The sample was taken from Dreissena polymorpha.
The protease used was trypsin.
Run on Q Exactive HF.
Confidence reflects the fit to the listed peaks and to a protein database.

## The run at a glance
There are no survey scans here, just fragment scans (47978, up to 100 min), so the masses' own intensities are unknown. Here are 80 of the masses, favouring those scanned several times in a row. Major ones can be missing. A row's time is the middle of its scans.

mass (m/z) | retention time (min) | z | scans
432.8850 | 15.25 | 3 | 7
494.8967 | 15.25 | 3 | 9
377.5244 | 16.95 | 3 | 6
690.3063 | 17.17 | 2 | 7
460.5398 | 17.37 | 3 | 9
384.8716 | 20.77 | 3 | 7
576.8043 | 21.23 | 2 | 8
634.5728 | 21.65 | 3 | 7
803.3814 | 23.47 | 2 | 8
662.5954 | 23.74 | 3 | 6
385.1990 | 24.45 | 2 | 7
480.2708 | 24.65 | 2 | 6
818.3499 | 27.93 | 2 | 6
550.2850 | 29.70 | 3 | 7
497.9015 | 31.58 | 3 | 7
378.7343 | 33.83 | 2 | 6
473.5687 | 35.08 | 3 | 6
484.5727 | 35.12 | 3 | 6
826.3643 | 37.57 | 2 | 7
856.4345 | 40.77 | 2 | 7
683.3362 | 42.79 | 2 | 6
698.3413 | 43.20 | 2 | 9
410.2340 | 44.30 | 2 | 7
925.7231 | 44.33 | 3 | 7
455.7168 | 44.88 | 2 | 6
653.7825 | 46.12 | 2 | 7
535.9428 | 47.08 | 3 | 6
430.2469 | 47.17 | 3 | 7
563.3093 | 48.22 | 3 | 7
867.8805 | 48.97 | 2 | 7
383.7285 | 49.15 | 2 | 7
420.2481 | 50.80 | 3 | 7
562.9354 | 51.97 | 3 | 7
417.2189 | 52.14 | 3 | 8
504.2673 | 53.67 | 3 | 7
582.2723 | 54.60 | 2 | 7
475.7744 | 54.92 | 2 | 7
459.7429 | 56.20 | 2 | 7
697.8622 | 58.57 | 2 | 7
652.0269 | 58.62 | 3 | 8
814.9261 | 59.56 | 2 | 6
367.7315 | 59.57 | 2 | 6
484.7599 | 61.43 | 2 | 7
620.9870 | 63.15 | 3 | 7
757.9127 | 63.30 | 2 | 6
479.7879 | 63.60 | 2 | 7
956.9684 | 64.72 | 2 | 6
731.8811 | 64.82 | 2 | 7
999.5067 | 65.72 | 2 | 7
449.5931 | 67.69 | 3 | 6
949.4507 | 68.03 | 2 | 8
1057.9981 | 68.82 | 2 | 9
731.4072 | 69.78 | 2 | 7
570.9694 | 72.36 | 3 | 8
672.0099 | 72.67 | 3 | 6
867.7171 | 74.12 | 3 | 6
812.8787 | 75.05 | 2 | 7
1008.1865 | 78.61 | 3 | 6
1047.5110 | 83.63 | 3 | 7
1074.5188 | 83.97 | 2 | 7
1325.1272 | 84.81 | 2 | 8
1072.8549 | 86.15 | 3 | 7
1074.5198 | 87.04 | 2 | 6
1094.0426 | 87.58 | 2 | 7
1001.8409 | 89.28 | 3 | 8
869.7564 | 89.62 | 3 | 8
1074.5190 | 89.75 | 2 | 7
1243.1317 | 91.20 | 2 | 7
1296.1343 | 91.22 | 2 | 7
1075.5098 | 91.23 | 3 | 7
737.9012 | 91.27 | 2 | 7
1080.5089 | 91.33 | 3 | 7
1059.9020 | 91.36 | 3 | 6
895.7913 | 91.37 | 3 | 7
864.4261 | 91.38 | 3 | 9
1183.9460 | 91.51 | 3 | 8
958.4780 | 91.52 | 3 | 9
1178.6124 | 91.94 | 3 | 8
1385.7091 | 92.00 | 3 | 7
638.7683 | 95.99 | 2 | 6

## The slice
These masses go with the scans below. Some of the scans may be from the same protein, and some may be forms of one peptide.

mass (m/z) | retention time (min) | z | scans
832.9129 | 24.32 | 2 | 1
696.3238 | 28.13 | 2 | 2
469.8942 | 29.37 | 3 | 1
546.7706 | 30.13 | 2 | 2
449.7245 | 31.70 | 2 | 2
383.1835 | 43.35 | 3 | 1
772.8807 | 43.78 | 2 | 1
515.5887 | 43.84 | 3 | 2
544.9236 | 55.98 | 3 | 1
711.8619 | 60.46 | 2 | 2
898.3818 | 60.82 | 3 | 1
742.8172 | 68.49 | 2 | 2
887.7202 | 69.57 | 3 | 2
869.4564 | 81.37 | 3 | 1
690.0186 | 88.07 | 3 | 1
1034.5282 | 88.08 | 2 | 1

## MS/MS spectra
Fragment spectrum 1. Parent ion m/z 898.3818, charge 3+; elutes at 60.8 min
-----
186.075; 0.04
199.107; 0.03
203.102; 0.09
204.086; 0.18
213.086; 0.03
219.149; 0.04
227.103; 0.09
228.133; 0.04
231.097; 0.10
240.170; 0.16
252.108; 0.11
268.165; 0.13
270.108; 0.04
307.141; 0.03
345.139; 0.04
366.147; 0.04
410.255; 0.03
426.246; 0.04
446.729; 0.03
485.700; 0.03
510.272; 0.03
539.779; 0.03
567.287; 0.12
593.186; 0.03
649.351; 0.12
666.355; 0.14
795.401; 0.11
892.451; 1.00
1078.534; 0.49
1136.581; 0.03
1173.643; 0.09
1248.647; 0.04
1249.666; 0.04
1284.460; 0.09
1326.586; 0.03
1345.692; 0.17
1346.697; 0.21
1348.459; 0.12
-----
Interpretation: NHNQM(+15.99)DSM(+15.99)DQDPGIWPEVGYATR
Match confidence: 90%
Peaks accounted for:
892.451: y8
1078.534: y9
1346.697: y12+i
1345.692: y12
666.355: y6
268.165: int(PGI)
1348.459: b11
567.287: y5
795.401: y7
252.108: b2
1284.460: b11-CH4SO
227.103: int(PE)
270.108: int(DPG)
366.147: b3
1248.647: y11
213.086: int(DP)
199.107: int(PE-CO)
510.272: y4
446.729: y8^2
539.779: y9^2

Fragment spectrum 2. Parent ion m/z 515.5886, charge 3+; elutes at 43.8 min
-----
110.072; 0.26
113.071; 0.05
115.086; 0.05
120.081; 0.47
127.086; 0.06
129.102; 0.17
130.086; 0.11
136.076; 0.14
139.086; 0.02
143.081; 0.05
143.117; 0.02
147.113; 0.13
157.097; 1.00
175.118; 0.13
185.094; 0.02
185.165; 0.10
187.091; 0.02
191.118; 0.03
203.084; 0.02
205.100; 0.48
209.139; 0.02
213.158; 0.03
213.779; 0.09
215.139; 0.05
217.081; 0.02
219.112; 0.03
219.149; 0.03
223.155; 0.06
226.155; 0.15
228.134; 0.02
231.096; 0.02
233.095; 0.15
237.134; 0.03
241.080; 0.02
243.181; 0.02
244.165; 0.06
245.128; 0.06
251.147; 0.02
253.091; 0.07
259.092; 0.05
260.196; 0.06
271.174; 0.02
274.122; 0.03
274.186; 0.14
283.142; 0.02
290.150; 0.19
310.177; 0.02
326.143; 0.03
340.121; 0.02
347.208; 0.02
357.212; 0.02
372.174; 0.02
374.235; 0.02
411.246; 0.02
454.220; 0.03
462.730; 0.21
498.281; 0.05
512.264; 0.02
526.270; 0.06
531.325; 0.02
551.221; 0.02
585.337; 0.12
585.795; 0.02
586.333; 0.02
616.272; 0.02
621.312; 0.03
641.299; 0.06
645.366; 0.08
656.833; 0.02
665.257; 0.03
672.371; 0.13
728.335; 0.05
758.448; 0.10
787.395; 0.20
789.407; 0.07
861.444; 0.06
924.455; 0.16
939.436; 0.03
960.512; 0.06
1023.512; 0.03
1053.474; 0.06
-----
Interpretation: TMAAFVHDSPNNLK
Match confidence: 99%
Peaks accounted for:
205.100: a2
120.081: imm F
110.072: imm H
462.730: y8^2
787.395: y7
290.150: int(AAF)
129.102: y1-H2O
924.455: y8
233.095: b2
147.113: y1
672.371: y6
585.337: y5
130.086: y1-NH3
260.196: y2
621.312: b6
274.122: int(MAA)
326.143: int(PNN)
454.220: y8-NH3^2
1023.512: y9
656.833: y12^2
585.795: y10^2
512.264: y9^2
357.212: y3-NH3
374.235: y3

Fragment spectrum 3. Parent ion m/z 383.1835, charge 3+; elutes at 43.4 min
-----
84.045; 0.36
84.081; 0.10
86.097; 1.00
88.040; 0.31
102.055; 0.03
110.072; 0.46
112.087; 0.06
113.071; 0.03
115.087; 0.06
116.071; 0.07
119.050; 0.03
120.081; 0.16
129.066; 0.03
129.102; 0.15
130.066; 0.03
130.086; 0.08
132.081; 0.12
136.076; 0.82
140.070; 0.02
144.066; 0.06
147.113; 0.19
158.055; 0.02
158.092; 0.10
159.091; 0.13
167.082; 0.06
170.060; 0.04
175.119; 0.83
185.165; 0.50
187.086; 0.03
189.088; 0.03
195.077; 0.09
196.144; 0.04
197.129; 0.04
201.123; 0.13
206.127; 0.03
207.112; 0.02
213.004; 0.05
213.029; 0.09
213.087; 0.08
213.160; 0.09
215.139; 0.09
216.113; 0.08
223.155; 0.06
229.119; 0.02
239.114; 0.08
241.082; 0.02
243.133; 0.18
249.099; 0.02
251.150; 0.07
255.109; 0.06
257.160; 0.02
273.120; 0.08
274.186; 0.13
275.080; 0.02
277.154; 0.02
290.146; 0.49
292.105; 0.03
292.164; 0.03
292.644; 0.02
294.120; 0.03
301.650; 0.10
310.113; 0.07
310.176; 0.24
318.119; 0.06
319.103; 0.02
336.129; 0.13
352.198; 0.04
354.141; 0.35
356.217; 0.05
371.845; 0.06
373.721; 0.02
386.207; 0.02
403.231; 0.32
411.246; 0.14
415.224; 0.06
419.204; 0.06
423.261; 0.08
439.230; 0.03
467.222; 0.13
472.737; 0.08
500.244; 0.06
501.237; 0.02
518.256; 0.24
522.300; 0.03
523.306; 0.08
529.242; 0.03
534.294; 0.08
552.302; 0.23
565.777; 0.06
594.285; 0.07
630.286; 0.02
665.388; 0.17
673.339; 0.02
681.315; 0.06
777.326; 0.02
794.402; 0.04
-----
Interpretation: DTHLYDLDR
Match confidence: 99%
Peaks accounted for:
86.097: imm L/I
175.119: y1
136.076: imm Y
290.146: y2
110.072: imm H
354.141: b3
403.231: y3
88.040: a1
518.256: y4
467.222: b4
201.123: int(DL-CO)
336.129: b3-H2O
158.092: y1-NH3
273.120: y2-NH3
239.114: int(TH)
251.150: int(HL)
112.087: imm R-NH3
223.155: int(HL-CO)
500.244: y4-H2O
681.315: y5
794.402: y6
352.198: int(THL)
189.088: a2
439.230: a4
529.242: int(HLYD)
501.237: y4-NH3
277.154: int(LY)
386.207: y3-NH3
630.286: b5
229.119: int(DL)

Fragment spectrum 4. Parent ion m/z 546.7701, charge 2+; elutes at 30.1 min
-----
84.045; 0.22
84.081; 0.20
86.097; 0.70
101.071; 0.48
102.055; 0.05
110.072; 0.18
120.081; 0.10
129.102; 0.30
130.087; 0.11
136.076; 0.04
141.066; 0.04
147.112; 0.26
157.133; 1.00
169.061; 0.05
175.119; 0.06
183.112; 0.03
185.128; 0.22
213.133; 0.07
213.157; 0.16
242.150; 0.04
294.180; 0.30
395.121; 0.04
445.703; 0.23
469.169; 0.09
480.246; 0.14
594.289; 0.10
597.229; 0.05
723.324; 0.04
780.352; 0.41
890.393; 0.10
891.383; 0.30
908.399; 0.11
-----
Interpretation: ALQGENGEFK
Match confidence: 99%
Peaks accounted for:
157.133: a2
86.097: imm L/I
101.071: imm Q
780.352: y7
891.383: y8-NH3
129.102: y1-H2O
294.180: y2
147.112: y1
445.703: y8-H2O^2
84.045: imm E-H2O
185.128: b2
84.081: imm K-NH3
480.246: y4
908.399: y8
130.087: y1-NH3
120.081: imm F
594.289: y5
890.393: y8-H2O
102.055: imm E
723.324: y6
242.150: int(LQ)

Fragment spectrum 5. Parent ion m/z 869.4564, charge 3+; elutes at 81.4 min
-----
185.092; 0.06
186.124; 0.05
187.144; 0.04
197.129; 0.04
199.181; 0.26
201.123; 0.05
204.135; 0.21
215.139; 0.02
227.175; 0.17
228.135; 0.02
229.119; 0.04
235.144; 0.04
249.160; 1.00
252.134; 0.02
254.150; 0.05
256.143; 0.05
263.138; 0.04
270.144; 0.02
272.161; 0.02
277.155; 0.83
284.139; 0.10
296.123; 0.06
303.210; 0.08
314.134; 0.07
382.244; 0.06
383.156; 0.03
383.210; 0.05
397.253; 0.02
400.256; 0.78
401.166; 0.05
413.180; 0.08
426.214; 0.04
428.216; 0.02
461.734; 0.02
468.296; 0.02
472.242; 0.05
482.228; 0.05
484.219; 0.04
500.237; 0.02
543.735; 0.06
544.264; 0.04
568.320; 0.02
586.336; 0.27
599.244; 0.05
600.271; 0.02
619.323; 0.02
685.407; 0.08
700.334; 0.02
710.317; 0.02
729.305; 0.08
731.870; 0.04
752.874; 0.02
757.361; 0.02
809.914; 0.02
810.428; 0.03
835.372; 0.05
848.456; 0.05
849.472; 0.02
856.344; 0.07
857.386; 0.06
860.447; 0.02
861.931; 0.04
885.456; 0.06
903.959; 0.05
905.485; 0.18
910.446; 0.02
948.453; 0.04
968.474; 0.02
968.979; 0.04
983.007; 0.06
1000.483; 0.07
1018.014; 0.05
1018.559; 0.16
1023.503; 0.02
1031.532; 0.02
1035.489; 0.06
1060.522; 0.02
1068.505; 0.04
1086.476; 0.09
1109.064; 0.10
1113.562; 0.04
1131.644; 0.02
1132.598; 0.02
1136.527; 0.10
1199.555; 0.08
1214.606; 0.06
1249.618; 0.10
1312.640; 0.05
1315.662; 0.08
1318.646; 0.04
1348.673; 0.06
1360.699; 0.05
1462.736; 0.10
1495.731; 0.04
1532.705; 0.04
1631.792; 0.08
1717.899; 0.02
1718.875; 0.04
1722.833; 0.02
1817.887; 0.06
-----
Interpretation: LYIPSESVNDKNDILGYVWPVGK
Match confidence: 99%
Peaks accounted for:
249.160: a2
277.155: b2
400.256: y4
586.336: y5
199.181: int(IL-CO)
204.135: y2
905.485: y8
227.175: int(IL)
1018.559: y9
1109.064: y20^2
284.139: int(WP)
685.407: y6
314.134: int(PSE)
382.244: y4-H2O
296.123: int(PSE-H2O)
185.092: int(PS)
201.123: int(DI-CO)
186.124: y2-H2O
254.150: int(PVG)
848.456: y7
383.210: int(VWP)
1360.699: b12
401.166: int(PSES)
256.143: int(WP-CO)
235.144: int(YV-CO)
229.119: int(DI)
263.138: int(YV)
197.129: int(PV)
1060.522: y19^2
500.237: int(PSESV)
1131.644: y10
1717.899: y15

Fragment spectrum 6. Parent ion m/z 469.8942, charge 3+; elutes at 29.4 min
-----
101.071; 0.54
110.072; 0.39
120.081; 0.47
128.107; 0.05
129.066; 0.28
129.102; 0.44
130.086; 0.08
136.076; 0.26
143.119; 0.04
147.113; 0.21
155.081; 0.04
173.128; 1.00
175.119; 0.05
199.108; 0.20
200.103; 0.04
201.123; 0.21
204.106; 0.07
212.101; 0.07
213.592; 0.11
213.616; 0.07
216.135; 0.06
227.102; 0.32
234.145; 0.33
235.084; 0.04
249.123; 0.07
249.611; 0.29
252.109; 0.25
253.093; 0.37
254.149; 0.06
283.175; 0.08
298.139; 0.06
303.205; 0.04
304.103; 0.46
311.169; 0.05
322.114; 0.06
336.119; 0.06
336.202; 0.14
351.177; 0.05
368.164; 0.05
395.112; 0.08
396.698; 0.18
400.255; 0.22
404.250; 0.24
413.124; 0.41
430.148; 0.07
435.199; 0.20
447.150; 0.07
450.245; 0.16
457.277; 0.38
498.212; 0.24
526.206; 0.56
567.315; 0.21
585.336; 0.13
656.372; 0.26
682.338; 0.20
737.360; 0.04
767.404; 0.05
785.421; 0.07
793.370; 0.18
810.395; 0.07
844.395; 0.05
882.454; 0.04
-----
Interpretation: HDC(+57.02)IPEAQGPGVK
Match confidence: 99%
Peaks accounted for:
526.206: b4
101.071: imm Q
129.102: y1-H2O
413.124: b3
110.072: imm H
457.277: y5
253.093: b2
656.372: y7
498.212: a4
400.255: y4
147.113: y1
585.336: y6
130.086: y1-NH3
395.112: b3-H2O
785.421: y8
212.101: int(GPG)
298.139: int(PEA)
254.149: int(PGV)
311.169: int(GPGV)
767.404: y8-H2O
235.084: b2-H2O
303.205: y3
Probably mixed in: GAQDYGLSK/2 at m/z 469.73, with b2 129.066, y2 234.145, y4 404.250, y5 567.315, y6 682.338, y7 810.395

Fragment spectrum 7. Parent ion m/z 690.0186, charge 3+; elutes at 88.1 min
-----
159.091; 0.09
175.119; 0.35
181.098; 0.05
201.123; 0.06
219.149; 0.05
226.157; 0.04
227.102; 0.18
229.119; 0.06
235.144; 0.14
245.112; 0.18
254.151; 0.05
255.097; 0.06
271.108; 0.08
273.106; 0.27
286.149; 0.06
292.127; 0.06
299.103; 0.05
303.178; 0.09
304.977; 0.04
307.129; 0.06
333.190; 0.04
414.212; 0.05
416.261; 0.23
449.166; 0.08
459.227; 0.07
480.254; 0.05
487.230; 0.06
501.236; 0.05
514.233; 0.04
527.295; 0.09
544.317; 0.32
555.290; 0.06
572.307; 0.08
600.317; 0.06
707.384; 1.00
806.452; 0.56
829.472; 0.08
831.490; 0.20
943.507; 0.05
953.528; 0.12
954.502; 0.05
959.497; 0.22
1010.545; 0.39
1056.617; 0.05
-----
Interpretation: VSNWIETDLGFVYQLQR
Match confidence: 99%
Peaks accounted for:
707.384: y5
806.452: y6
1010.545: y8
175.119: y1
544.317: y4
416.261: y3
953.528: y7
527.295: y4-NH3
159.091: imm W
303.178: y2
201.123: int(DL-CO)
229.119: int(DL)
286.149: y2-NH3
487.230: b4
292.127: int(YQ)
600.317: b5
414.212: int(NWI)

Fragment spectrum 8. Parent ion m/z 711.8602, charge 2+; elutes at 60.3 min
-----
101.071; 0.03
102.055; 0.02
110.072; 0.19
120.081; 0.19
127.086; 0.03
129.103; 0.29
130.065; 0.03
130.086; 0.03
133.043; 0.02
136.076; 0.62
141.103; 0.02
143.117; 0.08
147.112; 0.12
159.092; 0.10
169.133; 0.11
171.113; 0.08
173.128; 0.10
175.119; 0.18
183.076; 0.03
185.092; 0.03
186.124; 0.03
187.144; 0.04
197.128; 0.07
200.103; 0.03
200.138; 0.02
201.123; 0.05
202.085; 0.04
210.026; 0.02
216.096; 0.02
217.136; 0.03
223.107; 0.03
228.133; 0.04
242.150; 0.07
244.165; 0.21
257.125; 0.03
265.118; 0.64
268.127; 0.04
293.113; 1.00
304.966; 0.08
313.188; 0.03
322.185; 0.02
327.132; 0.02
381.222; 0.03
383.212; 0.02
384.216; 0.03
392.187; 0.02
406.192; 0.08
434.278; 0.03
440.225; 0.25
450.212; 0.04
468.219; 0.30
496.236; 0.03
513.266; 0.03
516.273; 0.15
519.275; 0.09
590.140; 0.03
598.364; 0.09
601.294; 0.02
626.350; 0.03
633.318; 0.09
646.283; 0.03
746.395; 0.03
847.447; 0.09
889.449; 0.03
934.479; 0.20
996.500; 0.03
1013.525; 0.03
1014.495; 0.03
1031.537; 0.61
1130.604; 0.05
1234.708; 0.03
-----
Interpretation: YEVPSTLNLGSDK
Match confidence: 99%
Peaks accounted for:
293.113: b2
265.118: a2
136.076: imm Y
1031.537: y10
129.103: y1-H2O
934.479: y9
516.273: y10^2
147.112: y1
169.133: int(VP-CO)
519.275: y5
847.447: y8
633.318: y6
406.192: y4
143.117: int(LG-CO)
171.113: int(LG)
197.128: int(VP)
1130.604: y11
228.133: int(LN)
185.092: int(PS)
130.086: y1-NH3
513.266: int(PSTLN)
746.395: y7
1014.495: y10-NH3
626.350: int(PSTLNL)
1013.525: y10-H2O
200.138: int(LN-CO)
102.055: imm E

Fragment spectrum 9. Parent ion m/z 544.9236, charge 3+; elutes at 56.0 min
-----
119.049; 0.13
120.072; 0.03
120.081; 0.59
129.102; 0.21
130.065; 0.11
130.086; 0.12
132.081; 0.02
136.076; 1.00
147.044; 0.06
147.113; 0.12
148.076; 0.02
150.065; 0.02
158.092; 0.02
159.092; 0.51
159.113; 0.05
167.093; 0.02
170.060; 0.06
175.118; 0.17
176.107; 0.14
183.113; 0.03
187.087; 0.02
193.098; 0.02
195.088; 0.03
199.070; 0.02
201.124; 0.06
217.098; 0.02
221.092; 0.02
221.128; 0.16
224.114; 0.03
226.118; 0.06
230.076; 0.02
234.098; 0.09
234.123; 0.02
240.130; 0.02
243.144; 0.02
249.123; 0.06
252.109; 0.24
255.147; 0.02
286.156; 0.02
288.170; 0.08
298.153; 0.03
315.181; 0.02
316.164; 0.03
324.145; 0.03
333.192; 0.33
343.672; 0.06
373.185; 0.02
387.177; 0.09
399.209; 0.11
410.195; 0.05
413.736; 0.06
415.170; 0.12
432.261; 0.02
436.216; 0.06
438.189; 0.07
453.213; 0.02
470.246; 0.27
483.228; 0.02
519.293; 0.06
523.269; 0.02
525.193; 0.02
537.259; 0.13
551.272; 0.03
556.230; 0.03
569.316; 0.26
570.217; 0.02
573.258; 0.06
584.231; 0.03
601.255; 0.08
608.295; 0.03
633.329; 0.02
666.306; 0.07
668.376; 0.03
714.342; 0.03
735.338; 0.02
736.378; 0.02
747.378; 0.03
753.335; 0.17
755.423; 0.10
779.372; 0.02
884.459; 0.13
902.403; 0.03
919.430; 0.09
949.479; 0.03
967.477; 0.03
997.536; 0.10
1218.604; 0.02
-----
Interpretation: YGGHWLGDNNSVWK
Match confidence: 99%
Peaks accounted for:
136.076: imm Y
159.092: imm W
333.192: y2
252.109: int(GGH)
129.102: y1-H2O
753.335: b7-H2O
147.113: y1
415.170: b4
130.086: y1-NH3
387.177: a4
919.430: y8
601.255: b5
438.189: int(GGHW)
519.293: y4
573.258: a5
714.342: b6
902.403: y8-NH3
747.378: y6
316.164: y2-NH3
633.329: y5
735.338: y13^2
193.098: a2
373.185: int(SVW)
432.261: y3
1218.604: y10
221.092: b2
315.181: y2-H2O
Probably mixed in: FTFNKLESVVASHR/3 at m/z 545.63, with y1 175.118, b2 249.123, y3 399.209, y4 470.246, y5 569.316, y8 884.459

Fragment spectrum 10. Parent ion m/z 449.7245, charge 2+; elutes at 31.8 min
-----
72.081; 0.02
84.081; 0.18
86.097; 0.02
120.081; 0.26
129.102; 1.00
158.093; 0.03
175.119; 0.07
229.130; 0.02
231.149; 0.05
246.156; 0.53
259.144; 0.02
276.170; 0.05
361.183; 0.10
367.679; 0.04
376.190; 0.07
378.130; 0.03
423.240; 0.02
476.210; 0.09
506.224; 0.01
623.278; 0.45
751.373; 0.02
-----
Interpretation: FKFDDAR
Match confidence: 99%
Peaks accounted for:
246.156: y2
623.278: y5
120.081: imm F
84.081: imm K-NH3
361.183: y3
476.210: y4
175.119: y1
376.190: y6^2
276.170: b2
367.679: y6-NH3^2
158.093: y1-NH3
378.130: int(FDD)
259.144: b2-NH3
229.130: y2-NH3
751.373: y6
423.240: b3
506.224: int(KFDD)

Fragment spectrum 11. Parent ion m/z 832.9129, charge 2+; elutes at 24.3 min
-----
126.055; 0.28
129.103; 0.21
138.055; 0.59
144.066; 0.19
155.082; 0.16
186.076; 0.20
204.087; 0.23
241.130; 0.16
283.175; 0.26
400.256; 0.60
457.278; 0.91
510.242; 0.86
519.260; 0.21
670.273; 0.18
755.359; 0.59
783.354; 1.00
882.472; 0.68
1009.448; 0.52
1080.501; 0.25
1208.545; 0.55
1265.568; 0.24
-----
Against scan 6, the neutral mass is about 257.15 Da heavier. Recurring here: that scan's y4 and y5. Moved by the same mass: scan 6's b2 to 510.242 (b4 here), b3 to 670.273 (b5 here), b4 to 783.354 (b6 here).
Interpretation: TRHDC(+57.02)IPEAQGPGVK
Match confidence: 99%
Peaks accounted for:
783.354: b6
457.278: y5
510.242: b4
882.472: y9
400.256: y4
755.359: a6
1208.545: b10
1009.448: b8
1080.501: b9
1265.568: b11
129.103: y1-H2O
670.273: b5
155.082: int(GP)
241.130: b2-NH3

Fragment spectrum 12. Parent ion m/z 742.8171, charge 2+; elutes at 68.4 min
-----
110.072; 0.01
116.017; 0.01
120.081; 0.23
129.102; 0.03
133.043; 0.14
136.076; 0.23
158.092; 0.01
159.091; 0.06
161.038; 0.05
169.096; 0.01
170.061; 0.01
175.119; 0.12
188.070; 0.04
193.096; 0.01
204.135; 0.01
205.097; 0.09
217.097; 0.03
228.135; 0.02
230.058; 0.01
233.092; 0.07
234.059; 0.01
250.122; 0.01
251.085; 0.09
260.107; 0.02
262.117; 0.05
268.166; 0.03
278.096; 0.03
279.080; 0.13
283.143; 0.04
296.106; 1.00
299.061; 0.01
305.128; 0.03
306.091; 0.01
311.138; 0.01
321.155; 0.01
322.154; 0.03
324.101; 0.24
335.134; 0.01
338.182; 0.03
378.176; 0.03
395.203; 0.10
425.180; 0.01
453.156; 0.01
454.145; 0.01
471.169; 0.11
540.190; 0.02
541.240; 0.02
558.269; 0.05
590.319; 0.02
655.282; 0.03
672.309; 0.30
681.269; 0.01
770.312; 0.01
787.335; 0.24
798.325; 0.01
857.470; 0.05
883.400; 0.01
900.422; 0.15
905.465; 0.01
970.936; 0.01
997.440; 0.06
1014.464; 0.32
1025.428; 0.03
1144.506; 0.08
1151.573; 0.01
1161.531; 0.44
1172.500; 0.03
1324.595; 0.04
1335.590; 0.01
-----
Interpretation: C(+57.02)YFNLDNYGYR
Match confidence: 99%
Peaks accounted for:
296.106: a2
1161.531: y9
1014.464: y8
672.309: y5
324.101: b2
787.335: y6
120.081: imm F
136.076: imm Y
900.422: y7
133.043: a1
175.119: y1
471.169: b3
395.203: y3
1144.506: y9-NH3
997.440: y8-NH3
558.269: y4
262.117: int(FN)
1324.595: y10
283.143: int(YF-CO)
338.182: y2
378.176: y3-NH3
655.282: y5-NH3
228.135: int(NL)
541.240: y4-NH3
306.091: b2-H2O
425.180: int(YFN)
311.138: int(YF)
770.312: y6-NH3
883.400: y7-NH3
321.155: y2-NH3
453.156: b3-H2O
158.092: y1-NH3
681.269: b5-NH3
335.134: int(NYG)

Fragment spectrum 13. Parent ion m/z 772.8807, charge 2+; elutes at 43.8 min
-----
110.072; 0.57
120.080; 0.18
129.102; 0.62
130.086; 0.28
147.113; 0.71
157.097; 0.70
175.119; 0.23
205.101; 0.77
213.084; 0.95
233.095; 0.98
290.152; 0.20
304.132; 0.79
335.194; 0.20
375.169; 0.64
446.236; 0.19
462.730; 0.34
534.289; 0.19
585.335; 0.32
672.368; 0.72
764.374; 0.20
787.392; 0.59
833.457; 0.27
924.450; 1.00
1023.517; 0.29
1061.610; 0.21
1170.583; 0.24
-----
The same neutral mass as scan 2, at another charge and at about the same time. Shared peaks include scan 2's b2, y1, y5, y6, y7, y8, y8^2 and y9.
Interpretation: TMAAFVHDSPNNLK
Match confidence: 99%
Peaks accounted for:
924.450: y8
233.095: b2
304.132: b3
205.101: a2
672.368: y6
147.113: y1
375.169: b4
129.102: y1-H2O
787.392: y7
110.072: imm H
462.730: y8^2
585.335: y5
1023.517: y9
130.086: y1-NH3
1170.583: y10
290.152: int(AAF)
764.374: parent-NH3^2
120.080: imm F

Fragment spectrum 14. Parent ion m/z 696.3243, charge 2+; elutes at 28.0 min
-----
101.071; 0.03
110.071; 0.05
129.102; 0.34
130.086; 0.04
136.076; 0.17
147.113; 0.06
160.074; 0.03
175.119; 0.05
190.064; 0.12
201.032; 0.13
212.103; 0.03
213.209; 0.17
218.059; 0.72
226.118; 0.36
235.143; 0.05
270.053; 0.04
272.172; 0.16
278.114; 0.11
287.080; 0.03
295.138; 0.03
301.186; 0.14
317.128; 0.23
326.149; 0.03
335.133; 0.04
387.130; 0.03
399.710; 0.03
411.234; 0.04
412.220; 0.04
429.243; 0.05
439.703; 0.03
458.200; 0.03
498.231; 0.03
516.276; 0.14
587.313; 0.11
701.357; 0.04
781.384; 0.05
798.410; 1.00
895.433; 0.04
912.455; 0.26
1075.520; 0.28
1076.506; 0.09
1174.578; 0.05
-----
Interpretation: GC(+57.02)VYNPNASQGPK
Match confidence: 99%
Peaks accounted for:
798.410: y8
218.059: b2
129.102: y1-H2O
1075.520: y10
912.455: y9
317.128: b3
136.076: imm Y
301.186: y3
516.276: y5
190.064: a2
587.313: y6
278.114: int(YN)
147.113: y1
1174.578: y11
429.243: y4
781.384: y8-NH3
412.220: y4-NH3
411.234: y4-H2O
130.086: y1-NH3
895.433: y9-NH3
701.357: y7
212.103: int(NP)
498.231: int(PNASQ)
101.071: imm Q
399.710: y8^2

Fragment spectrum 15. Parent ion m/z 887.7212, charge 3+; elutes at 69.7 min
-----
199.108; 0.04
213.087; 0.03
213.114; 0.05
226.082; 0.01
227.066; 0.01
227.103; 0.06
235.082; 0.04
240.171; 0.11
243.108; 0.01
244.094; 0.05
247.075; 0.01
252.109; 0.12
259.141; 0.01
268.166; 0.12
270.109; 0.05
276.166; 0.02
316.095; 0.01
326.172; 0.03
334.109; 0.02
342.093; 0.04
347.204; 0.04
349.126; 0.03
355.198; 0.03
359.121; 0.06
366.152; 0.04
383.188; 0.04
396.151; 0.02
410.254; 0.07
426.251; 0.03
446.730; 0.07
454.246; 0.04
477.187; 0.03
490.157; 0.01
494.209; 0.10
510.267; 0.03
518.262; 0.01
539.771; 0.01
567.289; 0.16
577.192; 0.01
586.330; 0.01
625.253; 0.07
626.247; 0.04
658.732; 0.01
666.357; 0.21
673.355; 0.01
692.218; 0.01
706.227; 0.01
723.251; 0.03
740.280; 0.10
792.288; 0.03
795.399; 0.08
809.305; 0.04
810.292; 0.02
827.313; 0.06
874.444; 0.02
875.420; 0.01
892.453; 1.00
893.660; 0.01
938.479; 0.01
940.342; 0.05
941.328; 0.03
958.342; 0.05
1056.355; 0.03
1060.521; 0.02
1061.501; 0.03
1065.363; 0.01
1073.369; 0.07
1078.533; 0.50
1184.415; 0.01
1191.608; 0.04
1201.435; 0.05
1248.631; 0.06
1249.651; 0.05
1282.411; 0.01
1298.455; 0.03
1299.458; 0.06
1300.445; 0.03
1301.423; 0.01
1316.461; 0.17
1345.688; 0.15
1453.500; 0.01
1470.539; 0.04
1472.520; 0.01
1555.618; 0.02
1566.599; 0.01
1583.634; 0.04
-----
Relative to scan 1, the neutral mass is about 31.98 Da lighter. The peaks in common include that scan's y6, y7, y8, y8^2, y9, y9^2, y11 and y12. Moved by the same mass: that scan's b11 to 1316.461.
Interpretation: NHNQMDSMDQDPGIWPEVGYATR
Match confidence: 99%
Peaks accounted for:
892.453: y8
1078.533: y9
666.357: y6
1316.461: b11
567.289: y5
1345.688: y12
252.109: b2
268.166: int(PGI)
494.209: b4
740.280: b6
795.399: y7
625.253: b5
1073.369: b9
446.730: y8^2
827.313: b7
227.103: int(PE)
359.121: int(DQD)
1248.631: y11
244.094: int(DQ)
958.342: b8
1201.435: b10
270.109: int(DPG)
940.342: b8-H2O
199.108: int(PE-CO)
454.246: int(PGIW)
1470.539: b13
1191.608: y10
1583.634: b14
809.305: b7-H2O
347.204: y3
366.152: b3
235.082: b2-NH3
213.087: int(DP)
510.267: y4
1056.355: b9-NH3
723.251: b6-NH3
1061.501: y9-NH3
1298.455: b11-H2O
477.187: b4-NH3
326.172: int(PEV)
349.126: b3-NH3
941.328: b8-NH3
1060.521: y9-H2O
810.292: b7-NH3
874.444: y8-H2O
276.166: y2
1555.618: a14
334.109: int(MDS)
243.108: int(NQ)
875.420: y8-NH3
1184.415: b10-NH3
539.771: y9^2
490.157: int(MDQD)
673.355: y12^2
658.732: b11^2
1566.599: b14-NH3
1453.500: b13-NH3
259.141: y2-NH3
247.075: int(MD)
316.095: int(MDS-H2O)

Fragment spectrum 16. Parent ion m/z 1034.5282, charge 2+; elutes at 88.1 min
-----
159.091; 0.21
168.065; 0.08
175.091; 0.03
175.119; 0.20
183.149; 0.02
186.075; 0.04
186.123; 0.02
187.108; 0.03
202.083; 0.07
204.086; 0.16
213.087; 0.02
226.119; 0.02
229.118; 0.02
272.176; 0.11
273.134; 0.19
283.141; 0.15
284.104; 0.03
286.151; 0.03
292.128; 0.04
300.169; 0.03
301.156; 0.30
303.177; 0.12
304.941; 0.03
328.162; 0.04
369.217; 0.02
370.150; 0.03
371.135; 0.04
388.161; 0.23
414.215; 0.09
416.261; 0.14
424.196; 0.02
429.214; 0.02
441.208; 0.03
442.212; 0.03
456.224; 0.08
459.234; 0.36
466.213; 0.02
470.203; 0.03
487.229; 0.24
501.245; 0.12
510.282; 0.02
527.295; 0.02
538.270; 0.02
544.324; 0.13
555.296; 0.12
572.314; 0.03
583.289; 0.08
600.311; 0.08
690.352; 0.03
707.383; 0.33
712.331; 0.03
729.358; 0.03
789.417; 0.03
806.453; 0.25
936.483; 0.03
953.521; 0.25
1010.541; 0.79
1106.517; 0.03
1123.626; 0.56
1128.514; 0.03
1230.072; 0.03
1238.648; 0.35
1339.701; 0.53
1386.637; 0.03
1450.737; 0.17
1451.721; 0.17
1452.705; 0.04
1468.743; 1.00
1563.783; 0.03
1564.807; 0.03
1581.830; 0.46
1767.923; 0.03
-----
The same neutral mass as scan 7, in a different charge state and at about the same time. Shared peaks include that scan's y1, y2, y3, y4, y5, y6, y7 and y8.
Interpretation: VSNWIETDLGFVYQLQR
Match confidence: 99%
Peaks accounted for:
1468.743: y12
1010.541: y8
1123.626: y9
1339.701: y11
1581.830: y13
459.234: a4
1238.648: y10
707.383: y5
806.453: y6
953.521: y7
487.229: b4
388.161: int(SNW)
159.091: imm W
175.119: y1
1450.737: y12-H2O
1451.721: y12-NH3
283.141: b3-H2O
416.261: y3
544.324: y4
501.245: int(SNWI)
303.177: y2
272.176: int(WI-CO)
414.215: int(NWI)
600.311: b5
583.289: b5-NH3
202.083: int(SN)
292.128: int(YQ)
470.203: b4-NH3
187.108: b2
729.358: b6
286.151: y2-NH3
690.352: y5-NH3
1564.807: y13-NH3
300.169: int(WI)
370.150: int(SNW-H2O)
712.331: b6-NH3
527.295: y4-NH3
538.270: int(FVYQ)
429.214: int(WIE)
229.118: int(DL)

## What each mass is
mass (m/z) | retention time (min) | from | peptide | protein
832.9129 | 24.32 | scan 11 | TRHDC(+57.02)IPEAQGPGVK | Maltase (A0A9D3Y8W0)
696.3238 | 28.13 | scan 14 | GC(+57.02)VYNPNASQGPK | Maltase (A0A9D3Y8W0)
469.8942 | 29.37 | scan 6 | HDC(+57.02)IPEAQGPGVK | Maltase (A0A9D3Y8W0)
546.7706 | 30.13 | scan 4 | ALQGENGEFK | Maltase (A0A9D3Y8W0)
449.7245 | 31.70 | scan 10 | FKFDDAR | Maltase (A0A9D3Y8W0)
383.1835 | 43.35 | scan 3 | DTHLYDLDR | Maltase (A0A9D3Y8W0)
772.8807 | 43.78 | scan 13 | TMAAFVHDSPNNLK | Maltase (A0A9D3Y8W0)
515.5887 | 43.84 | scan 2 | TMAAFVHDSPNNLK | Maltase (A0A9D3Y8W0)
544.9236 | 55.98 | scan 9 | YGGHWLGDNNSVWK | Maltase (A0A9D3Y8W0)
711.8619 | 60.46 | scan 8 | YEVPSTLNLGSDK | Maltase (A0A9D3Y8W0)
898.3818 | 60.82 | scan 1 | NHNQM(+15.99)DSM(+15.99)DQDPGIWPEVGYATR | Maltase (A0A9D3Y8W0)
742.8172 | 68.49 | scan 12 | C(+57.02)YFNLDNYGYR | Maltase (A0A9D3Y8W0)
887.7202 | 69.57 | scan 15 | NHNQMDSMDQDPGIWPEVGYATR | Maltase (A0A9D3Y8W0)
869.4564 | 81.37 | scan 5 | LYIPSESVNDKNDILGYVWPVGK | Maltase (A0A9D3Y8W0)
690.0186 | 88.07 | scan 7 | VSNWIETDLGFVYQLQR | Maltase (A0A9D3Y8W0)
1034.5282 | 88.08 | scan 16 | VSNWIETDLGFVYQLQR | Maltase (A0A9D3Y8W0)

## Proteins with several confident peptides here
- Scans 1, 2, 3, 4, 5, 6, 7, 8, 9, 10, 11, 12, 13, 14, 15 and 16: 13 peptides of Maltase (DPMN_083432, A0A9D3Y8W0). These scans cover residues 749-771, 809-817, 1018-1032, 1042-1082, 1114-1120, 1124-1136, 1412-1434, 1512-1525, 1536-1545 and 1587-1600 of its 2752 residues.